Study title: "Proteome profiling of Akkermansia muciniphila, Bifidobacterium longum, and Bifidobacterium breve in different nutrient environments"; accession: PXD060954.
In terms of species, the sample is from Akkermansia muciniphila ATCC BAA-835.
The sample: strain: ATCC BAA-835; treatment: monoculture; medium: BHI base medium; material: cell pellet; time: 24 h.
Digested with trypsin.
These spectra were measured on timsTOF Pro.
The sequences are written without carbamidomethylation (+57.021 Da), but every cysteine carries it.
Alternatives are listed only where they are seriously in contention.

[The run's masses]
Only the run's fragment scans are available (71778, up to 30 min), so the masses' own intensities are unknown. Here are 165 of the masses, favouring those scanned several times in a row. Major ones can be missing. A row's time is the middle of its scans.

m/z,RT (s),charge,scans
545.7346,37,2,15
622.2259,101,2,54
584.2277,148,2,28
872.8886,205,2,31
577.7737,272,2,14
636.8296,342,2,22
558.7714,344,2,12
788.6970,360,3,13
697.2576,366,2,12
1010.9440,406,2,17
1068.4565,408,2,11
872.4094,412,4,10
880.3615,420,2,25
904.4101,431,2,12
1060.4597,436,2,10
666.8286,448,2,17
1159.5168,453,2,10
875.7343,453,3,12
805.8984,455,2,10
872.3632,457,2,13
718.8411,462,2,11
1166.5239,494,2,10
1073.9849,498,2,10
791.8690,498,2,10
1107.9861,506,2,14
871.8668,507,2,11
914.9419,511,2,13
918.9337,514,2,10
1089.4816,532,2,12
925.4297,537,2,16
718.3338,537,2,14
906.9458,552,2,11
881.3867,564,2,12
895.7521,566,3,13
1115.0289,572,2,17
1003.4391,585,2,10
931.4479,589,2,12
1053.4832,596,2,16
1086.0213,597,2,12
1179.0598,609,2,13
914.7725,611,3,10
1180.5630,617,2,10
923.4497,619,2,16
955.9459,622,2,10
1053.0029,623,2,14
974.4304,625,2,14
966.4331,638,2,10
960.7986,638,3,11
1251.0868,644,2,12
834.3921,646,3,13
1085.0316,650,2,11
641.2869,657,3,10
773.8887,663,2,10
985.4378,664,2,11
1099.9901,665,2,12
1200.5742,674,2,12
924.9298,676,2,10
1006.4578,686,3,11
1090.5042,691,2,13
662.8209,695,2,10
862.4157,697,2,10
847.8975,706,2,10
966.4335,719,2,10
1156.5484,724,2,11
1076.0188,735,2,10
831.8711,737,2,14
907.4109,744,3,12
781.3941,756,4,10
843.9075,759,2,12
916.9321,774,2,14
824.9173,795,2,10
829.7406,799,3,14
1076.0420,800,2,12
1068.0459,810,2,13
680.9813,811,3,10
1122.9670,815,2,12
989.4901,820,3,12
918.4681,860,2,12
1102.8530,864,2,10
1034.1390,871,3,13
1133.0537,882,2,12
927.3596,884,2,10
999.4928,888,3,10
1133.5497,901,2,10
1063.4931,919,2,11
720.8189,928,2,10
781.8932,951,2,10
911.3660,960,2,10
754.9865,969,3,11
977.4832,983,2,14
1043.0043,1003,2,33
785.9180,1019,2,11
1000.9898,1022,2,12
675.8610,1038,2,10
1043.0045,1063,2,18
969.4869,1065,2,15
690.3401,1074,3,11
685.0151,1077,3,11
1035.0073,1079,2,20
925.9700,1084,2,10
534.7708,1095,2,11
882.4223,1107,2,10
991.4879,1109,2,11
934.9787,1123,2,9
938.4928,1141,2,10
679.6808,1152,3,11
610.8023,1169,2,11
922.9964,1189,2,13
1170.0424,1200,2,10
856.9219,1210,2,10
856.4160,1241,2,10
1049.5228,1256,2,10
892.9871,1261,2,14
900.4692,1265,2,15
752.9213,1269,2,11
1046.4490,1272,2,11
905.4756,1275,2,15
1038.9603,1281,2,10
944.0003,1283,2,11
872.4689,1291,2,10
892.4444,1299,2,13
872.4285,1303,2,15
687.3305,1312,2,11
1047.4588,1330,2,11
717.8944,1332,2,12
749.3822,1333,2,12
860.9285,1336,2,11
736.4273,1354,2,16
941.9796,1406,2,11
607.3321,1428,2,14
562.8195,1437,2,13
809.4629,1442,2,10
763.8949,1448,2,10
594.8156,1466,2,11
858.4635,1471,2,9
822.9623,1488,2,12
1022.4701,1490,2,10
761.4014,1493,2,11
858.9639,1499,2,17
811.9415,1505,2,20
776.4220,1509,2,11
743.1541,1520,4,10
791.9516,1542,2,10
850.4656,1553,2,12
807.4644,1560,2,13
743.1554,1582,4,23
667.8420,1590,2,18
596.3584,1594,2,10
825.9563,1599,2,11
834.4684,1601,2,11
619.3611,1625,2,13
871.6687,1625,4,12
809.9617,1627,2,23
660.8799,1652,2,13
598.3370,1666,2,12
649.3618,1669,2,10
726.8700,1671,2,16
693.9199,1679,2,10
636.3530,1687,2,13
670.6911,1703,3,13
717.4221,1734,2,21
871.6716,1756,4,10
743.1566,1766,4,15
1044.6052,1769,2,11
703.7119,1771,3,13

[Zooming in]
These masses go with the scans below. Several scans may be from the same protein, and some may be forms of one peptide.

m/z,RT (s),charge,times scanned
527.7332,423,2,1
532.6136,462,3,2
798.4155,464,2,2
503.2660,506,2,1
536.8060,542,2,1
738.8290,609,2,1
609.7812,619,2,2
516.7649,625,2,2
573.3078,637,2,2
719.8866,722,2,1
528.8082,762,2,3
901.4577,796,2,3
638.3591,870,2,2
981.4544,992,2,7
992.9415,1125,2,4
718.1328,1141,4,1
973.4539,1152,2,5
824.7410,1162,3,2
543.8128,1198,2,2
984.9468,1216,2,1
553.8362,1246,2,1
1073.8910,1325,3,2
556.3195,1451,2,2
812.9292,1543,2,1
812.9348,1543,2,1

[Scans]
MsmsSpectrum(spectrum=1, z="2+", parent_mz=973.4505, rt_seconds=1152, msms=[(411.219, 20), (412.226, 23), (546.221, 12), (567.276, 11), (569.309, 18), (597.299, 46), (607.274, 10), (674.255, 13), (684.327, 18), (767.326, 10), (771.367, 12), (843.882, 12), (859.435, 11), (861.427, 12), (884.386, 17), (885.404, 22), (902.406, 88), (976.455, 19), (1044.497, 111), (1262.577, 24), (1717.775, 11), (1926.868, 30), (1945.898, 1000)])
Call: PIAEWSSMPSGPVAEEMK (0.90)
Explained peaks: 411.22: b4, 569.31: a5, 597.30: b5, 607.27: y5, 684.33: b6, 771.37: b7, 884.39: b8-H2O, 902.41: b8, 1044.50: y10, 1262.58: y12, 1717.78: y16-H2O, 1945.90: precursor

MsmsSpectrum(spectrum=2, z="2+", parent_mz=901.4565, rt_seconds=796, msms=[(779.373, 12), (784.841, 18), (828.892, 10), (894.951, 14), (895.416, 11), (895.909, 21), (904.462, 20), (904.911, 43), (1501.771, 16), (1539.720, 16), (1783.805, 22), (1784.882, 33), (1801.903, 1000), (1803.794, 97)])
Call: DGKPIQSSQNMEQLVK (0.60)
Explained peaks: 1501.77: y13, 1539.72: b14-NH3, 1801.90: precursor

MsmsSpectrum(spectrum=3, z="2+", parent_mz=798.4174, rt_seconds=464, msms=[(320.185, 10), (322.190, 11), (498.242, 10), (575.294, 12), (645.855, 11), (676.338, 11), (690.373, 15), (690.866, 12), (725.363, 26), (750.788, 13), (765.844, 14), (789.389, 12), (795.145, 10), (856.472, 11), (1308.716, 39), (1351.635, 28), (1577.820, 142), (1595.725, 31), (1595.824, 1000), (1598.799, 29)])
Call: ESAPVHTPHGTVHVK (0.60)
Explained peaks: 498.24: b10-H2O(2+), 645.86: y12-H2O(2+), 690.37: y13(2+), 725.36: b14(2+), 856.47: y8-H2O, 1308.72: y12, 1595.82: precursor

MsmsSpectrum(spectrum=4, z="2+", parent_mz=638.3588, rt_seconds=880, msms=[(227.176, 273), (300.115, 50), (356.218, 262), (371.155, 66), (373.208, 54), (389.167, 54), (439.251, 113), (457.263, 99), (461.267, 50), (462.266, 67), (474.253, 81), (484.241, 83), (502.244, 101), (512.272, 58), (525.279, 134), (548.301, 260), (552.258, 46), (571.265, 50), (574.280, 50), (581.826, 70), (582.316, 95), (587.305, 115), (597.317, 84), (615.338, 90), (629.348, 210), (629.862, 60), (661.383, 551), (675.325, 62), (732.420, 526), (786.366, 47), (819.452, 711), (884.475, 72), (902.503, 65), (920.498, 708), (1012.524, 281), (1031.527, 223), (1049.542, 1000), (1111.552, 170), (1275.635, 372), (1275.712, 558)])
Call: LIETSALSNTVK (0.99)
Explained peaks: 227.18: b2, 356.22: b3, 373.21: int TSAL, 389.17: int ETSA, 439.25: b4-H2O, 457.26: b4, 461.27: y4, 525.28: y10(2+), 548.30: y5, 581.83: y11(2+), 597.32: b6-H2O, 615.34: b6, 629.35: precursor-H2O(2+), 661.38: y6, 732.42: y7, 819.45: y8, 902.50: y9-H2O, 920.50: y9, 1012.52: b10-H2O, 1031.53: y10-H2O, 1049.54: y10, 1275.71: precursor

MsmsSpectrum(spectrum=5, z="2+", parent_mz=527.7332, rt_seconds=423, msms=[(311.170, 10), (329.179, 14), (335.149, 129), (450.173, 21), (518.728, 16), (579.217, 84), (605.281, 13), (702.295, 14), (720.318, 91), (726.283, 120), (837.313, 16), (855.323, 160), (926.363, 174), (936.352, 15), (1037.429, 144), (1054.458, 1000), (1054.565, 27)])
Call: KAEFEDCR (0.99)
Explained peaks: 311.17: b3-H2O, 329.18: b3, 335.15: y2, 450.17: y3, 518.73: precursor-H2O(2+), 579.22: y4, 605.28: b5, 702.30: b6-H2O, 720.32: b6, 726.28: y5, 837.31: y6-H2O, 855.32: y6, 926.36: y7, 1054.46: precursor

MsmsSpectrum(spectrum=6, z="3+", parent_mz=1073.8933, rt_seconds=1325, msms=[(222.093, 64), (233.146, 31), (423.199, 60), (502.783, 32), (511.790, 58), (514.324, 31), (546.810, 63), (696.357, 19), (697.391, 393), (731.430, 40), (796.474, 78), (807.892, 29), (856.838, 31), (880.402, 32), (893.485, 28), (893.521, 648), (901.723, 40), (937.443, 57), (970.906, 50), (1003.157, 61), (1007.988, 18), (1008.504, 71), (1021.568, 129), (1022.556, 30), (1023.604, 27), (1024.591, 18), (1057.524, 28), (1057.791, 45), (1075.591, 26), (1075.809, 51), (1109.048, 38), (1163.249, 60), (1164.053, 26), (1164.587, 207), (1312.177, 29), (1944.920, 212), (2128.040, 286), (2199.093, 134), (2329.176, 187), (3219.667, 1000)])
Call: ATLN[+0.9840]GTTHEATTPTGAAYIAALAQPVPSPLAGR (0.45)
Explained peaks: 502.78: y10-NH3(2+), 546.81: y11(2+), 697.39: y7, 796.47: y8, 880.40: b18(2+), 893.52: y9, 1007.99: b21(2+), 1021.57: y10, 1075.59: y11-NH3, 2128.04: b22, 2199.09: b23, 3219.67: precursor

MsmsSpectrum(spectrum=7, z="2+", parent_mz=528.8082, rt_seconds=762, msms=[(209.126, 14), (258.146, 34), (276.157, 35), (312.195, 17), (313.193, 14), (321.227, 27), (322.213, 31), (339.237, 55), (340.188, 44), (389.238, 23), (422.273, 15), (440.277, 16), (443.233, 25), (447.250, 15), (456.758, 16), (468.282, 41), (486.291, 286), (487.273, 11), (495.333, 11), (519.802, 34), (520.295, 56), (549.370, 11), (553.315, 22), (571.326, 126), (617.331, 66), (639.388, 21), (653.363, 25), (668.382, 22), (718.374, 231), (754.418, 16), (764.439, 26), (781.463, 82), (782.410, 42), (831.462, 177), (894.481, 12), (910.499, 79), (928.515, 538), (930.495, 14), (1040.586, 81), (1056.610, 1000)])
Call: KPITMPLEK (0.99)
Explained peaks: 209.13: b2-NH3, 258.15: y2-H2O, 276.16: y2, 321.23: b3-H2O, 322.21: b3-NH3, 339.24: b3, 340.19: int PLE, 389.24: y3, 422.27: b4-H2O, 443.23: int PITM, 468.28: y4-H2O, 486.29: y4, 519.80: precursor-H2O(2+), 520.30: precursor-NH3(2+), 553.32: b5-H2O, 571.33: b5, 617.33: y5, 653.36: int PITMPL, 668.38: b6, 718.37: y6, 764.44: b7-NH3, 781.46: b7, 831.46: y7, 910.50: b8, 928.52: y8, 1056.61: precursor

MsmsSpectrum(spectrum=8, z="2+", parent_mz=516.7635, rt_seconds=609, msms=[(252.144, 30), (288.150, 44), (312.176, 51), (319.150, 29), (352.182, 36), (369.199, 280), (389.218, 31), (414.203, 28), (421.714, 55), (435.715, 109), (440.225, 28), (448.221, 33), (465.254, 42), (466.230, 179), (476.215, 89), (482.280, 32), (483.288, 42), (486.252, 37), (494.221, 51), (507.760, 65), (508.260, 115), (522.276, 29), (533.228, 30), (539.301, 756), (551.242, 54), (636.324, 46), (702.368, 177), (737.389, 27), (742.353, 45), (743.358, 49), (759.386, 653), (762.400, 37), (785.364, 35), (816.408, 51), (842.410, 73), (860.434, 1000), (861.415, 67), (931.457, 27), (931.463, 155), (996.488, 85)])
Call: TATGYGIGHR (0.99)
Explained peaks: 312.18: y2, 369.20: y3, 421.71: y8-H2O(2+), 465.25: y4-NH3, 476.22: b5-H2O, 482.28: y4, 494.22: b5, 507.76: precursor-H2O(2+), 522.28: y5-NH3, 533.23: b6-H2O, 539.30: y5, 551.24: b6, 702.37: y6, 742.35: y7-NH3, 759.39: y7, 860.43: y8, 931.46: y9

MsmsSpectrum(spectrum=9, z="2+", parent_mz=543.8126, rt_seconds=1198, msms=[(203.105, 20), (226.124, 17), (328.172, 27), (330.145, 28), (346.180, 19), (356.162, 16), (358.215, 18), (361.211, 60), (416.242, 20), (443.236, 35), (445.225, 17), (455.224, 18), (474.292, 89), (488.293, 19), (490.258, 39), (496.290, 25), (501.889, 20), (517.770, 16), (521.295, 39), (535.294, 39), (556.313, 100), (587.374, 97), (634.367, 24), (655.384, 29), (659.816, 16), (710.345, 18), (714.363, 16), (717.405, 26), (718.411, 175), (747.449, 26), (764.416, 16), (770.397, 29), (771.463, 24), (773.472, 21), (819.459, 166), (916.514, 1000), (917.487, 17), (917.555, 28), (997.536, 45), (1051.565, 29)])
Call: GIPTMILVDK (0.99)
Explained peaks: 330.15: int PTM, 346.18: int TMI, 358.22: int MIL, 361.21: y3, 474.29: y4, 535.29: precursor-NH3(2+), 556.31: int PTMIL, 587.37: y5, 655.38: int PTMILV, 718.41: y6, 819.46: y7, 916.51: y8

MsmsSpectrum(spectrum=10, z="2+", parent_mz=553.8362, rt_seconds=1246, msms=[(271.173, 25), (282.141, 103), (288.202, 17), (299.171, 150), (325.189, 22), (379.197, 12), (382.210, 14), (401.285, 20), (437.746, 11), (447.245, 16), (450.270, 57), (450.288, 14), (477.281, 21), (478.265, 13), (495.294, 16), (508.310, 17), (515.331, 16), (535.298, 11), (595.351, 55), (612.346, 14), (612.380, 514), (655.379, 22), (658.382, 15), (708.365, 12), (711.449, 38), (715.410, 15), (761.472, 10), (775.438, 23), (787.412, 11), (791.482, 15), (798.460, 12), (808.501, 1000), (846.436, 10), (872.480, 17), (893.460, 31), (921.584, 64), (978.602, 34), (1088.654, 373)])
Call: QGLPVPNILR (0.99)
Explained peaks: 271.17: a3, 282.14: b3-NH3, 288.20: y2, 299.17: b3, 379.20: b4-NH3, 401.29: y3, 477.28: b5-H2O, 478.27: b5-NH3, 495.29: b5, 515.33: y4, 595.35: y5-NH3, 612.38: y5, 711.45: y6, 791.48: y7-NH3, 808.50: y7, 921.58: y8, 978.60: y9

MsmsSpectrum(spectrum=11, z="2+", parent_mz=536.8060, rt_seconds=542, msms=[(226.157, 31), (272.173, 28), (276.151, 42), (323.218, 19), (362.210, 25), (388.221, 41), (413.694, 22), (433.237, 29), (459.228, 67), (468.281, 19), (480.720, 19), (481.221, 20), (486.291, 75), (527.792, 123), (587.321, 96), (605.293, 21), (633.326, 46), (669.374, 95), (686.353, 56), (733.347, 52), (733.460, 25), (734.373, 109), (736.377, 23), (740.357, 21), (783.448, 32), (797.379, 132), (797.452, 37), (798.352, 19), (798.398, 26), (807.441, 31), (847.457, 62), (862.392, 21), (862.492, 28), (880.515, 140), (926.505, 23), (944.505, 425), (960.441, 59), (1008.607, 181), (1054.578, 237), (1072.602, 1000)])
Relative to scan 7, the neutral mass is about 16.00 Da heavier. Recurring here: that scan's y2 and y4. Moved by the same mass: scan 7's b5 to 587.32, b7 to 797.45, b8 to 926.51, y5 to 633.33, y6 to 734.37.
Call: KPITM[+15.9949]PLEK (0.99)
Explained peaks: 226.16: b2, 276.15: y2, 459.23: int PITM[+15.9949], 468.28: y4-H2O, 486.29: y4, 527.79: precursor-H2O(2+), 587.32: b5, 633.33: y5, 733.46: b7-CH4SO, 734.37: y6, 797.45: b7, 847.46: y7, 880.52: y8-CH4SO, 926.51: b8, 944.51: y8, 1072.60: precursor

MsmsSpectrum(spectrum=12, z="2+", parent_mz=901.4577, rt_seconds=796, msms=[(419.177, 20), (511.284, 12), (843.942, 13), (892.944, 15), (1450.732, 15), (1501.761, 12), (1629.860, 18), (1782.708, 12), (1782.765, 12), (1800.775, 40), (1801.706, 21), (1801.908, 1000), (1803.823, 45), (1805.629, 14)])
Call: DGKPIQSSQNMEQLVK (0.90)
Explained peaks: 511.28: b5, 843.94: y15(2+), 892.94: precursor-NH3(2+), 1501.76: y13, 1629.86: y14, 1801.91: precursor

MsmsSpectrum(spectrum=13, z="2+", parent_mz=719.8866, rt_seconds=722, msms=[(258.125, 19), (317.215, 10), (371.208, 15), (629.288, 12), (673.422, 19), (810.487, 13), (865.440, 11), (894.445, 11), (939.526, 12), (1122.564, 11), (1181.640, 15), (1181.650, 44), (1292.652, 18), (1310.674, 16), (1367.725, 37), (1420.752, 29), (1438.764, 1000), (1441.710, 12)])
Call: AWLEEHKEVIGK (0.99)
Explained peaks: 258.13: b2, 317.22: y3, 371.21: b3, 629.29: b5, 673.42: y6, 810.49: y7, 894.45: b7, 939.53: y8, 1122.56: b9, 1181.65: y10, 1292.65: b11, 1367.73: y11, 1438.76: precursor

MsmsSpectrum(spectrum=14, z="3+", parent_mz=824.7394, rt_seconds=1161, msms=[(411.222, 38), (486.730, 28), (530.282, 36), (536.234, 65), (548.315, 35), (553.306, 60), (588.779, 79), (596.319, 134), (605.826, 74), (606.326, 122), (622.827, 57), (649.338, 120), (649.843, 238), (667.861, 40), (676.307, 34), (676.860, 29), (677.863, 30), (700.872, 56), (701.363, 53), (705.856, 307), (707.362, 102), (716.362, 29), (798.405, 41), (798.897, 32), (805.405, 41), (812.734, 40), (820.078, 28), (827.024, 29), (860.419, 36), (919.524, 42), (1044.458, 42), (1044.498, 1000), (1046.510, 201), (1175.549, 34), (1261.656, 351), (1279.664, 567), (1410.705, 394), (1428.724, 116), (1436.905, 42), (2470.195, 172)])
Call: EVIGKPIAEWSSMPSGPVAEEMK (0.60)
Explained peaks: 411.22: int PIAE, 536.23: y4, 553.31: b10-H2O(2+), 605.83: b11(2+), 649.34: b12(2+), 705.86: b13-H2O(2+), 798.41: b15-NH3(2+), 860.42: y8, 919.52: b9-H2O, 1044.50: y10, 1175.55: y11, 1279.66: b12-H2O, 1410.71: b13-H2O, 1428.72: b13

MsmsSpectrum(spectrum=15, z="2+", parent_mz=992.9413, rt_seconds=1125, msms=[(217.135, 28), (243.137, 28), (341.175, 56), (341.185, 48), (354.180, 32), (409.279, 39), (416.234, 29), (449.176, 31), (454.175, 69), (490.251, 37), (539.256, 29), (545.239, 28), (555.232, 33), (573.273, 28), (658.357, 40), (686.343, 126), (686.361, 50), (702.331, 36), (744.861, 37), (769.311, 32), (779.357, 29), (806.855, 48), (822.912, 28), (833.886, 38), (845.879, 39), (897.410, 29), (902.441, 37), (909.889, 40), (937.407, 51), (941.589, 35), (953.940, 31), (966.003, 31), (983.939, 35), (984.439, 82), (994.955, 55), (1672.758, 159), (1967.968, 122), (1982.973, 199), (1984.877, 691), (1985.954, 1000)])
Call: LMEAGALDTWQESVCM[+15.9949]K (0.90)
Explained peaks: 217.14: a2, 454.18: y3, 573.27: b6, 686.36: b7, 769.31: y6, 902.44: b9, 983.94: precursor-H2O(2+), 984.44: precursor-NH3(2+)

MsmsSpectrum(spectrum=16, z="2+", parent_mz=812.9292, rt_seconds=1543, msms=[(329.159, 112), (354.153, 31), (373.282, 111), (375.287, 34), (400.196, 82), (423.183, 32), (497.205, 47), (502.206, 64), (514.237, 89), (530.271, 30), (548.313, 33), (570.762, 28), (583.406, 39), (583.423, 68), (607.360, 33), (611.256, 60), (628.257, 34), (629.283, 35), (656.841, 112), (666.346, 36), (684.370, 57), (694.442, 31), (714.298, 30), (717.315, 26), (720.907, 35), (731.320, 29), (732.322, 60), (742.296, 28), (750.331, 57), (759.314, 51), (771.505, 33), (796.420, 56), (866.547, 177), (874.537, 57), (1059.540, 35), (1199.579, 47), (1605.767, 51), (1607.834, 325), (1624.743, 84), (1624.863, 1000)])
Call: WAAANNMPWPILLK (0.90)
Explained peaks: 329.16: b3, 373.28: y3, 400.20: b4, 497.21: b5-NH3, 514.24: b5, 583.42: y5, 607.36: int PWPIL, 611.26: b6-NH3, 684.37: y12(2+), 742.30: b7-NH3, 759.31: b7, 866.55: y7, 1624.86: precursor

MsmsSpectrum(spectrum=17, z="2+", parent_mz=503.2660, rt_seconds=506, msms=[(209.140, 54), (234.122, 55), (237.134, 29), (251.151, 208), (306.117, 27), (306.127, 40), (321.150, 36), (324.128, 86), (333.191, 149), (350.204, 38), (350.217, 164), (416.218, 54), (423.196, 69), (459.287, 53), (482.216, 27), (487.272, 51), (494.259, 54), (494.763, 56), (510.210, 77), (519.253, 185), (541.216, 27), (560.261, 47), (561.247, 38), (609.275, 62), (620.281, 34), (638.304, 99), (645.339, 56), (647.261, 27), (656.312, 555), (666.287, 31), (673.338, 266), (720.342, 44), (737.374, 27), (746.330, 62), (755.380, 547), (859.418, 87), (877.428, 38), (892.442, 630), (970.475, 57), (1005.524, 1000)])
Call: LHVHGEWK (0.99)
Explained peaks: 209.14: int HV-CO, 237.13: int HV, 251.15: b2, 306.12: int HGE-H2O, 324.13: int HGE, 333.19: y2, 350.22: b3, 423.20: int VHGE, 487.27: b4, 494.26: precursor-H2O(2+), 494.76: precursor-H2O(2+) 13C, 510.21: int HGEW, 519.25: y4, 638.30: y5-H2O, 645.34: a6, 656.31: y5, 673.34: b6, 737.37: y6-H2O, 755.38: y6, 859.42: b7, 892.44: y7, 1005.52: precursor

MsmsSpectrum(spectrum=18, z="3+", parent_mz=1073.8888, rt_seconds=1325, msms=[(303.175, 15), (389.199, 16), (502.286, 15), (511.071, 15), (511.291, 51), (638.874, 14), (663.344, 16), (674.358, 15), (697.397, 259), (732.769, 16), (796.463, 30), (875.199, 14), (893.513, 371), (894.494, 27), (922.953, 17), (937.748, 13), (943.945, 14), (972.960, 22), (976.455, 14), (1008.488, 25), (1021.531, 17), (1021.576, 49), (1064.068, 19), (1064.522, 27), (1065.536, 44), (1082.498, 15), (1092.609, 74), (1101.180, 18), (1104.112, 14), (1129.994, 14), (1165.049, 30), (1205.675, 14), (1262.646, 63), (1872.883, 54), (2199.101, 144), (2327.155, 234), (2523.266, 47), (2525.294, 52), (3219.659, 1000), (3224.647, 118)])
Call: ATLN[+0.9840]GTTHEATTPTGAAYIAALAQPVPSPLAGR (0.65)
Explained peaks: 303.18: y3, 502.29: y10-H2O(2+), 511.29: y10(2+), 638.87: y13(2+), 697.40: y7, 796.46: y8, 893.51: y9, 1021.58: y10, 1064.52: b22(2+), 1092.61: y11, 1872.88: b19, 2199.10: b23, 2327.16: b24, 2523.27: b26, 3219.66: precursor

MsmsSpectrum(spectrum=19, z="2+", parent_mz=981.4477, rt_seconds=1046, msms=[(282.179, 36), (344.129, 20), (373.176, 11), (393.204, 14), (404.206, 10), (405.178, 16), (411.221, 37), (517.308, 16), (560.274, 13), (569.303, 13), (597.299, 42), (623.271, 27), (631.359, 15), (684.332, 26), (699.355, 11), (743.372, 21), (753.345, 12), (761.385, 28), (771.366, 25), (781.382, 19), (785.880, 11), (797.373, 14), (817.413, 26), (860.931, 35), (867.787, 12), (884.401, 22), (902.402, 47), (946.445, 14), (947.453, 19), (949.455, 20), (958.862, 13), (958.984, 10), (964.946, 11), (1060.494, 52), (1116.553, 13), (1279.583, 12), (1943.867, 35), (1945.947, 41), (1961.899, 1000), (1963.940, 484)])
Compared with scan 1, this peptide measures about 15.99 Da heavier. Recurring here: that scan's b4, b5, b6, b7 and b8. Moved by the same mass: that scan's y5 to 623.27, y10 to 1060.49.
Call: PIAEWSSMPSGPVAEEM[+15.9949]K (0.90)
Explained peaks: 282.18: b3, 405.18: y3-H2O, 411.22: b4, 569.30: a5, 597.30: b5, 623.27: y5, 684.33: b6, 743.37: a7, 753.35: b7-H2O, 771.37: b7, 902.40: b8, 1060.49: y10, 1961.90: precursor

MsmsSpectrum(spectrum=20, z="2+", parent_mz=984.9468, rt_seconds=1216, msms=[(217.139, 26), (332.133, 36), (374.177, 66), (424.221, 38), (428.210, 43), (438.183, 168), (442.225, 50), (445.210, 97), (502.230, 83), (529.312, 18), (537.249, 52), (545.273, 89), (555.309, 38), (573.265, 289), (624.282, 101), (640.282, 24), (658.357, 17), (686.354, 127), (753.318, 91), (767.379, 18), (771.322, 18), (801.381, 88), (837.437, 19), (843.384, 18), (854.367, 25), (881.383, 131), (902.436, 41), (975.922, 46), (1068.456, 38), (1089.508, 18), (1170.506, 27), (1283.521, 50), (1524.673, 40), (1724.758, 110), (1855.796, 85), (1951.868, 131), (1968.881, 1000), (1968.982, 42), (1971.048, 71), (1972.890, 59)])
Against scan 15, this peptide measures about 15.99 Da lighter. Shared peaks include scan 15's b6, b7 and b9. Moved by the same mass: scan 15's y3 to 438.18, y6 to 753.32.
Call: LMEAGALDTWQESVCMK (0.99)
Explained peaks: 217.14: a2, 374.18: b3, 438.18: y3, 445.21: b4, 502.23: b5, 537.25: y4, 545.27: a6, 573.27: b6, 624.28: y5, 658.36: a7, 686.35: b7, 753.32: y6, 801.38: b8, 854.37: y15-NH3(2+), 881.38: y7, 902.44: b9, 975.92: precursor-H2O(2+), 1283.52: y10, 1524.67: y13, 1724.76: y15, 1855.80: y16, 1968.88: precursor

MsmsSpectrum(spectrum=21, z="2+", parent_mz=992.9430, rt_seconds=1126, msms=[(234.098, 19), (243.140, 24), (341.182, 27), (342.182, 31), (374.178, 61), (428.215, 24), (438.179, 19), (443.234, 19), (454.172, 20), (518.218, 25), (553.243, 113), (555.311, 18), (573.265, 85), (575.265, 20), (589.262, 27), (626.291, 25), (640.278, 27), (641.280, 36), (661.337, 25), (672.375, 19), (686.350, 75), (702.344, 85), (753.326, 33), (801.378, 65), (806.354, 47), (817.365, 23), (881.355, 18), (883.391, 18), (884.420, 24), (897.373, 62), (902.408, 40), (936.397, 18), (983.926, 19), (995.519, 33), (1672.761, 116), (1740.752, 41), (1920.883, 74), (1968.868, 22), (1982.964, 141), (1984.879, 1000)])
The same precursor as scan 15 and at about the same time. The peaks in common include that scan's b6, b7 and y3.
Call: LMEAGALDTWQESVCM[+15.9949]K (0.99)
Explained peaks: 374.18: b3, 454.17: y3, 553.24: y4, 573.27: b6, 640.28: y5, 686.35: b7, 801.38: b8, 806.35: y14(2+), 884.42: b9-H2O, 897.37: y7, 902.41: b9, 936.40: y16(2+), 983.93: precursor-H2O(2+), 1740.75: y15, 1984.88: precursor

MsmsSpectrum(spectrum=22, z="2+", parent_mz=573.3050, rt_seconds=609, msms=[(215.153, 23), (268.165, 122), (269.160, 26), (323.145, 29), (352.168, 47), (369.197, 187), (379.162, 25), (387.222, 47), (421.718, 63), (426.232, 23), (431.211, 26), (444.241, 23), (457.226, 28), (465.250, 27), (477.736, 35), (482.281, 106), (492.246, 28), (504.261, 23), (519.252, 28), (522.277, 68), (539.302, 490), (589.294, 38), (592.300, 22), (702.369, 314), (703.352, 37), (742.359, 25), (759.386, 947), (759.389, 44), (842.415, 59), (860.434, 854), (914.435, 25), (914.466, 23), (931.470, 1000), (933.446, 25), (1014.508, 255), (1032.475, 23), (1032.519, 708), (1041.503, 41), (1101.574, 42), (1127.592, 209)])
Against scan 8, this peptide measures about 113.08 Da heavier. Shared peaks include that scan's y3, y4, y5, y6, y7, y8 and y9.
Call: ITATGYGIGHR (0.99)
Explained peaks: 268.17: b3-H2O, 352.17: y3-NH3, 369.20: y3, 379.16: int TGYG, 387.22: b4, 421.72: y8-H2O(2+), 426.23: b5-H2O, 444.24: b5, 465.25: y4-NH3, 482.28: y4, 522.28: y5-NH3, 539.30: y5, 589.29: b6-H2O, 702.37: y6, 742.36: y7-NH3, 759.39: y7, 842.42: y8-H2O, 860.43: y8, 914.44: y9-NH3, 931.47: y9, 1014.51: y10-H2O, 1032.52: y10

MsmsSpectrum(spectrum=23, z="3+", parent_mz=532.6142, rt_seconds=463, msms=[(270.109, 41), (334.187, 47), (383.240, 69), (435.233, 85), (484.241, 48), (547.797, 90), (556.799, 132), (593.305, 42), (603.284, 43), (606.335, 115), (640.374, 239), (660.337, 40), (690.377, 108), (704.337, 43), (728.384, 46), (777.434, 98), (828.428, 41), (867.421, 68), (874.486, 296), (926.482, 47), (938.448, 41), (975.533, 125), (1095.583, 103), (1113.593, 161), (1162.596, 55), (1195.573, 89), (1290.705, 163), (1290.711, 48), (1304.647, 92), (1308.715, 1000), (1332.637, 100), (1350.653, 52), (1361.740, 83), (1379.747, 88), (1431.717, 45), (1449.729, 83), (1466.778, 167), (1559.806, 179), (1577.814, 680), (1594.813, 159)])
Call: ESAPVHTPHGTVHVK (0.99)
Explained peaks: 270.11: b3-H2O, 334.19: int PVH, 383.24: y3, 435.23: int PVHT, 484.24: b5, 547.80: y10-H2O(2+), 556.80: y10(2+), 603.28: b6-H2O, 606.34: y11(2+), 640.37: y6, 690.38: y13(2+), 704.34: b7-H2O, 777.43: y7, 874.49: y8, 938.45: b9-H2O, 975.53: y9, 1195.57: b12-H2O, 1290.71: y12-H2O, 1308.72: y12, 1332.64: b13-H2O, 1350.65: b13, 1361.74: y13-H2O, 1379.75: y13, 1431.72: b14-H2O, 1449.73: b14, 1466.78: y14

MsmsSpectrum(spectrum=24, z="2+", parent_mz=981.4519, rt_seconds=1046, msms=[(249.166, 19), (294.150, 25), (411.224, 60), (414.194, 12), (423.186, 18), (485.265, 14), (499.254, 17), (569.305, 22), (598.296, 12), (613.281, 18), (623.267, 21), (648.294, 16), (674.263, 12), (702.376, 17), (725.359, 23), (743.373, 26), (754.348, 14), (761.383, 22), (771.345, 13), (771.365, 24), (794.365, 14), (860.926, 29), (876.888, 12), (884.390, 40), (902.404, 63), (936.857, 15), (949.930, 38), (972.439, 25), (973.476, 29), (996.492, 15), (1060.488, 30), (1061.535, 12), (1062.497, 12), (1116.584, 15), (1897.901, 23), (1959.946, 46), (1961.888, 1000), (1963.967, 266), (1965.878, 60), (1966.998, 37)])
Same precursor as scan 19 and at about the same time. The peaks in common include scan 19's b4, b7, b8, y5 and y10.
Call: PIAEWSSMPSGPVAEEM[+15.9949]K (0.90)
Explained peaks: 294.15: y2, 411.22: b4, 423.19: y3, 623.27: y5, 743.37: a7, 771.37: b7, 884.39: b8-H2O, 902.40: b8, 972.44: precursor-H2O(2+), 996.49: y10-CH4SO, 1060.49: y10, 1961.89: precursor

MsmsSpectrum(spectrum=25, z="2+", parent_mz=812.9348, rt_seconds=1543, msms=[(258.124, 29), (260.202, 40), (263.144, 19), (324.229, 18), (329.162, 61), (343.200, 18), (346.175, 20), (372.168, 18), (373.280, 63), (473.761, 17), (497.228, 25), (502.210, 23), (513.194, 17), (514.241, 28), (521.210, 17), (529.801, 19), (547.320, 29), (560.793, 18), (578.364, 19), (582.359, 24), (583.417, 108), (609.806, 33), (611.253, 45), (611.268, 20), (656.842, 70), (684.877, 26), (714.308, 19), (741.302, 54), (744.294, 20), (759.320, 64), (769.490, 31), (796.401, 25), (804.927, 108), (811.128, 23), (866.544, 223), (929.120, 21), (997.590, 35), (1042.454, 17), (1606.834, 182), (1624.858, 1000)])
The same precursor as scan 16 and at about the same time. Shared peaks include scan 16's b3, b5, b7, y3, y5 and y7.
Call: WAAANNMPWPILLK (0.99)
Explained peaks: 258.12: b2, 260.20: y2, 324.23: int PIL, 329.16: b3, 373.28: y3, 514.24: b5, 583.42: y5, 611.25: b6-NH3, 741.30: b7-H2O, 759.32: b7, 769.49: y6, 866.54: y7, 997.59: y8, 1042.45: b9, 1624.86: precursor

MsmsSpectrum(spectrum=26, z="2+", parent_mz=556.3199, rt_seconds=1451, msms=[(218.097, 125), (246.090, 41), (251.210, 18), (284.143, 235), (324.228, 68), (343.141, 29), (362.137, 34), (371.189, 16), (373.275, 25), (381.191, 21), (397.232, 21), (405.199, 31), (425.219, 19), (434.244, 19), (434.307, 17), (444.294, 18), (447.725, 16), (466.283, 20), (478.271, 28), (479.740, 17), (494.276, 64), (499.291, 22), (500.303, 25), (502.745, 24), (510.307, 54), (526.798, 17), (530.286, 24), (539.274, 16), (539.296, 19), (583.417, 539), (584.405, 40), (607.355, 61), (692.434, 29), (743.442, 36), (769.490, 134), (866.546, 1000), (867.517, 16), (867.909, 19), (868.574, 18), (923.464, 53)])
Relative to scan 16, the neutral mass is about 513.22 Da lighter. Recurring here: that scan's y3, y5 and y7. Shifted by that mass: scan 16's b7 to 246.09 (b2 here).
Call: NMPWPILLK (0.99)
Explained peaks: 218.10: a2, 246.09: b2, 324.23: int PIL, 343.14: b3, 373.28: y3, 381.19: int PWP, 494.28: int PWPI, 499.29: y8(2+), 510.31: int WPIL, 583.42: y5, 607.36: int PWPIL, 769.49: y6, 866.55: y7

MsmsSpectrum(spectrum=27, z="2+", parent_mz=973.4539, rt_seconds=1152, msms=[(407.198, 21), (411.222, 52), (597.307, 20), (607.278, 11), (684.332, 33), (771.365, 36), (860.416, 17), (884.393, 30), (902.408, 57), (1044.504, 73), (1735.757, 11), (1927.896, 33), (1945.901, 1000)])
The same precursor as scan 1 and at about the same time. The peaks in common include that scan's b4, b5, b6, b7, b8, y5 and y10.
Call: PIAEWSSMPSGPVAEEMK (0.99)
Explained peaks: 407.20: y3, 411.22: b4, 597.31: b5, 607.28: y5, 684.33: b6, 771.37: b7, 860.42: y8, 884.39: b8-H2O, 902.41: b8, 1044.50: y10, 1735.76: y16, 1945.90: precursor

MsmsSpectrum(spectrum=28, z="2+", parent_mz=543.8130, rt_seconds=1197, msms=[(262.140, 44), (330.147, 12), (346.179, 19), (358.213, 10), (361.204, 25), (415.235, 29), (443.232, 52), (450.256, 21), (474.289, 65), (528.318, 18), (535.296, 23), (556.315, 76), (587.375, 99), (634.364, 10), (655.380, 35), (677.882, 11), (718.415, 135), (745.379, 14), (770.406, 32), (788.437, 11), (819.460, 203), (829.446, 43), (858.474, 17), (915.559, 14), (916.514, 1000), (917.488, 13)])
The same precursor as scan 9 and at about the same time. The peaks in common include that scan's y3, y4, y5, y6, y7 and y8.
Call: GIPTMILVDK (0.99)
Explained peaks: 262.14: y2, 330.15: int PTM, 346.18: int TMI, 358.21: int MIL, 361.20: y3, 443.23: int IPTM, 474.29: y4, 535.30: precursor-NH3(2+), 556.32: int PTMIL, 587.38: y5, 655.38: int PTMILV, 718.42: y6, 819.46: y7, 916.51: y8

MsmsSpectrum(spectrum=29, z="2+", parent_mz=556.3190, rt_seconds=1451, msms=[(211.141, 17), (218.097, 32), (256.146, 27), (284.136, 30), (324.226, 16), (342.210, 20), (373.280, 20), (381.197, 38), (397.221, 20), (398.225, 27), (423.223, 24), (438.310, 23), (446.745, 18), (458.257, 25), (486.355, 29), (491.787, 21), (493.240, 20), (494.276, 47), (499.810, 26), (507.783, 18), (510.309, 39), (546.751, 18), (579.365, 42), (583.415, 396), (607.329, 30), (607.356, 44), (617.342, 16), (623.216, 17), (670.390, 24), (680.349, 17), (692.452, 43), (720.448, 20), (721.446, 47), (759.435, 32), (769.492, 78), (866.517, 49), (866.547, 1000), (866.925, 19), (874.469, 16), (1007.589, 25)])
The same precursor as scan 26 and at about the same time. The peaks in common include scan 26's y3, y5, y6 and y7.
Call: NMPWPILLK (0.95)
Explained peaks: 218.10: a2, 324.23: int PIL, 373.28: y3, 397.22: int WPI, 494.28: int PWPI, 510.31: int WPIL, 583.42: y5, 607.36: int PWPIL, 720.45: int PWPILL, 769.49: y6, 866.55: y7

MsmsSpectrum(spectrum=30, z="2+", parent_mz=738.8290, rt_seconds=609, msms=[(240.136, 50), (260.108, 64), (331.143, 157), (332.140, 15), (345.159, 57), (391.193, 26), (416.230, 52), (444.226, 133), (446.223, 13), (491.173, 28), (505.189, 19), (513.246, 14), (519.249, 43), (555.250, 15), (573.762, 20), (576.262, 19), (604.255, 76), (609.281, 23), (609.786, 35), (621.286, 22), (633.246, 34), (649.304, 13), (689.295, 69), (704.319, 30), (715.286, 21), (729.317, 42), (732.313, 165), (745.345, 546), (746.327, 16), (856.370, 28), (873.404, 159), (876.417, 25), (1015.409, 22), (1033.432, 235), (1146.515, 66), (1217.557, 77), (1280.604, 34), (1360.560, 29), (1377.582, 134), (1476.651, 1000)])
Call: VCALCQPEQTDR (0.99)
Explained peaks: 260.11: b2, 331.14: b3, 345.16: int CAL, 391.19: y3, 416.23: a4, 444.23: b4, 505.19: int CALC, 519.25: y4, 573.76: y9(2+), 576.26: a5, 604.26: b5, 609.28: y10(2+), 689.30: y11(2+), 704.32: a6, 715.29: b6-NH3, 732.31: b6, 745.35: y6, 856.37: y7-NH3, 873.40: y7, 1033.43: y8, 1146.52: y9, 1217.56: y10, 1360.56: y11-NH3, 1377.58: y11, 1476.65: precursor

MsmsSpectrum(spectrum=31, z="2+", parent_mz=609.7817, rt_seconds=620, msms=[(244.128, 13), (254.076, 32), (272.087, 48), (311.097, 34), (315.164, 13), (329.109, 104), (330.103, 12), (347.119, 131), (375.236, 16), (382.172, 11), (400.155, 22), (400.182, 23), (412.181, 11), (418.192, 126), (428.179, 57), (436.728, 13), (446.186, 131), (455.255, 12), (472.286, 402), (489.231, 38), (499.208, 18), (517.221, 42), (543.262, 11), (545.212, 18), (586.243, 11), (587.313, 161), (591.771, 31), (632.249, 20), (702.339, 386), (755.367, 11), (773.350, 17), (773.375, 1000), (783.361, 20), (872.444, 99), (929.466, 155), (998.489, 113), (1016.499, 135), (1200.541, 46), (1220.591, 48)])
Call: DSSGVADDPSLR (0.99)
Explained peaks: 244.13: int SGV, 272.09: b3-H2O, 315.16: int SGVA, 329.11: b4-H2O, 347.12: b4, 375.24: y3, 418.19: a5, 428.18: b5-H2O, 436.73: y8(2+), 446.19: b5, 455.26: y4-NH3, 472.29: y4, 489.23: a6, 499.21: b6-H2O, 517.22: b6, 543.26: y11-H2O(2+), 587.31: y5, 632.25: b7, 702.34: y6, 755.37: y7-H2O, 773.38: y7, 872.44: y8, 929.47: y9, 998.49: y10-H2O, 1016.50: y10

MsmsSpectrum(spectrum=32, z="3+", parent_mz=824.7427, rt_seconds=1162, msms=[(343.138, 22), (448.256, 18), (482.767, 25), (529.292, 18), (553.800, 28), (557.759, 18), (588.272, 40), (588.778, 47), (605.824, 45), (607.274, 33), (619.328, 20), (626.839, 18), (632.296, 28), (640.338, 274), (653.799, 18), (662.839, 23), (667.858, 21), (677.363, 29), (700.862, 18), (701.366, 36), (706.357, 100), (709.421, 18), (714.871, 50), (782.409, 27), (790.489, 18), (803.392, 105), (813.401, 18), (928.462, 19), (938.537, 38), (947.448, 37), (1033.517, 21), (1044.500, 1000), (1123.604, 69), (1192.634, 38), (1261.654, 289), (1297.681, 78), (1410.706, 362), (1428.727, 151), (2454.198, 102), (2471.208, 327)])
Against scan 27, this peptide measures about 526.31 Da heavier. Recurring here: scan 27's y5 and y10. Shifted by that mass: scan 27's b5 to 1123.60 (b10 here), b7 to 1297.68 (b12 here), b8 to 1428.73 (b13 here).
Call: EVIGKPIAEWSSMPSGPVAEEMK (0.90)
Explained peaks: 553.80: b10-NH3(2+), 588.27: y11(2+), 588.78: y11(2+) 13C, 605.82: b11(2+), 607.27: y5, 640.34: b12-H2O(2+), 706.36: y6, 714.87: b13(2+), 790.49: b8-H2O, 803.39: y7, 947.45: y9, 1033.52: b20(2+), 1044.50: y10, 1123.60: b10, 1192.63: b11-H2O, 1297.68: b12, 1410.71: b13-H2O, 1428.73: b13

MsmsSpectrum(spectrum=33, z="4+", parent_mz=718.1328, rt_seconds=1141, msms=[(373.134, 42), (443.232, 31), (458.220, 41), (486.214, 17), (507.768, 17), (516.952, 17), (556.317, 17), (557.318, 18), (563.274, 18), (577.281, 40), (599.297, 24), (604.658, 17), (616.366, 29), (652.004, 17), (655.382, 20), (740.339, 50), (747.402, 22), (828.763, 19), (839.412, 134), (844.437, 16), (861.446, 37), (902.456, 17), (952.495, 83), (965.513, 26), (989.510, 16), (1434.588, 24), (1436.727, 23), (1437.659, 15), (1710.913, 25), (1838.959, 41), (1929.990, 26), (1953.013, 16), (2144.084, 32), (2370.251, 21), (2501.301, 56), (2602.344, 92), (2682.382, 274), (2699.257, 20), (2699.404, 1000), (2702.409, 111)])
Compared with scan 28, the neutral mass is about 1782.89 Da heavier. Moved by the same mass: that scan's y3 to 2144.08 (y19 here), y5 to 2370.25 (y21 here), y6 to 2501.30 (y22 here), y7 to 2602.34 (y23 here), y8 to 2699.40 (y24 here).
Call: GIPTMILVDKDGKPIQSSQNMEQLVK (0.90)
Explained peaks: 443.23: int IPTM, 458.22: int VDKD, 556.32: int PTMIL, 616.37: y5, 655.38: int PTMILV, 747.40: y6, 844.44: y7-NH3, 861.45: y7, 965.51: y17(2+), 989.51: y8, 1929.99: y17, 2144.08: y19, 2370.25: y21, 2501.30: y22, 2602.34: y23, 2682.38: y24-NH3, 2699.40: y24

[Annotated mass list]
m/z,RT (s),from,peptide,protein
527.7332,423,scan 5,KAEFEDCR,larC
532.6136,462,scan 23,ESAPVHTPHGTVHVK,larC
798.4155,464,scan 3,ESAPVHTPHGTVHVK (uncertain),"larC, if the peptide is right"
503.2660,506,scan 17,LHVHGEWK,larC
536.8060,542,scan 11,KPITM[+15.9949]PLEK,Redoxin domain protein (B2UNA5)
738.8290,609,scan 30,VCALCQPEQTDR,larC
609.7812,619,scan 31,DSSGVADDPSLR,Redoxin domain protein (B2UNA5)
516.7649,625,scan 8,TATGYGIGHR,larC
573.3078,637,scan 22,ITATGYGIGHR,larC
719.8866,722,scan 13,AWLEEHKEVIGK,Redoxin domain protein (B2UNA5)
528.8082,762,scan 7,KPITMPLEK,Redoxin domain protein (B2UNA5)
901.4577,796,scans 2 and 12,DGKPIQSSQNMEQLVK,Redoxin domain protein (B2UNA5)
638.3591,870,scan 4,LIETSALSNTVK,larC
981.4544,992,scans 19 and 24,PIAEWSSMPSGPVAEEM[+15.9949]K,Redoxin domain protein (B2UNA5)
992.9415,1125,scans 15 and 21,LMEAGALDTWQESVCM[+15.9949]K,larC
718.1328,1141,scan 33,GIPTMILVDKDGKPIQSSQNMEQLVK,Redoxin domain protein (B2UNA5)
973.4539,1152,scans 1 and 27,PIAEWSSMPSGPVAEEMK,Redoxin domain protein (B2UNA5)
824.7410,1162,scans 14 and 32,EVIGKPIAEWSSMPSGPVAEEMK,Redoxin domain protein (B2UNA5)
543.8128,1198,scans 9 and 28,GIPTMILVDK,Redoxin domain protein (B2UNA5)
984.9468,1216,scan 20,LMEAGALDTWQESVCMK,larC
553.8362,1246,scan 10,QGLPVPNILR,larC
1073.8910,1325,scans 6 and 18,ATLN[+0.9840]GTTHEATTPTGAAYIAALAQPVPSPLAGR (uncertain),"larC, if the peptide is right"
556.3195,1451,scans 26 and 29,NMPWPILLK,Redoxin domain protein (B2UNA5)
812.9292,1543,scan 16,WAAANNMPWPILLK,Redoxin domain protein (B2UNA5)
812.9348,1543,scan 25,WAAANNMPWPILLK,Redoxin domain protein (B2UNA5)

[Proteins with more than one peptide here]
- Scans 1, 7, 9, 11, 12, 13, 16, 19, 24, 25, 26, 27, 28, 29, 31, 32 and 33: 10 peptides of Redoxin domain protein (Amuc_0378, B2UNA5). These scans cover residues 10-21, 52-60, 67-96, 169-182 and 196-221 of its 230 residues. Scans 2 and 14 may belong here too.
- Scans 4, 5, 8, 10, 15, 17, 20, 21, 22, 23 and 30: 9 peptides of Pyridinium-3,5-bisthiocarboxylic acid mononucleotide nickel insertion protein (larC, B2ULM9). These scans cover residues 38-45, 88-99, 221-241, 279-295, 303-314, 341-355 and 367-374 of its 406 residues. Scans 3, 6 and 18 may belong here too.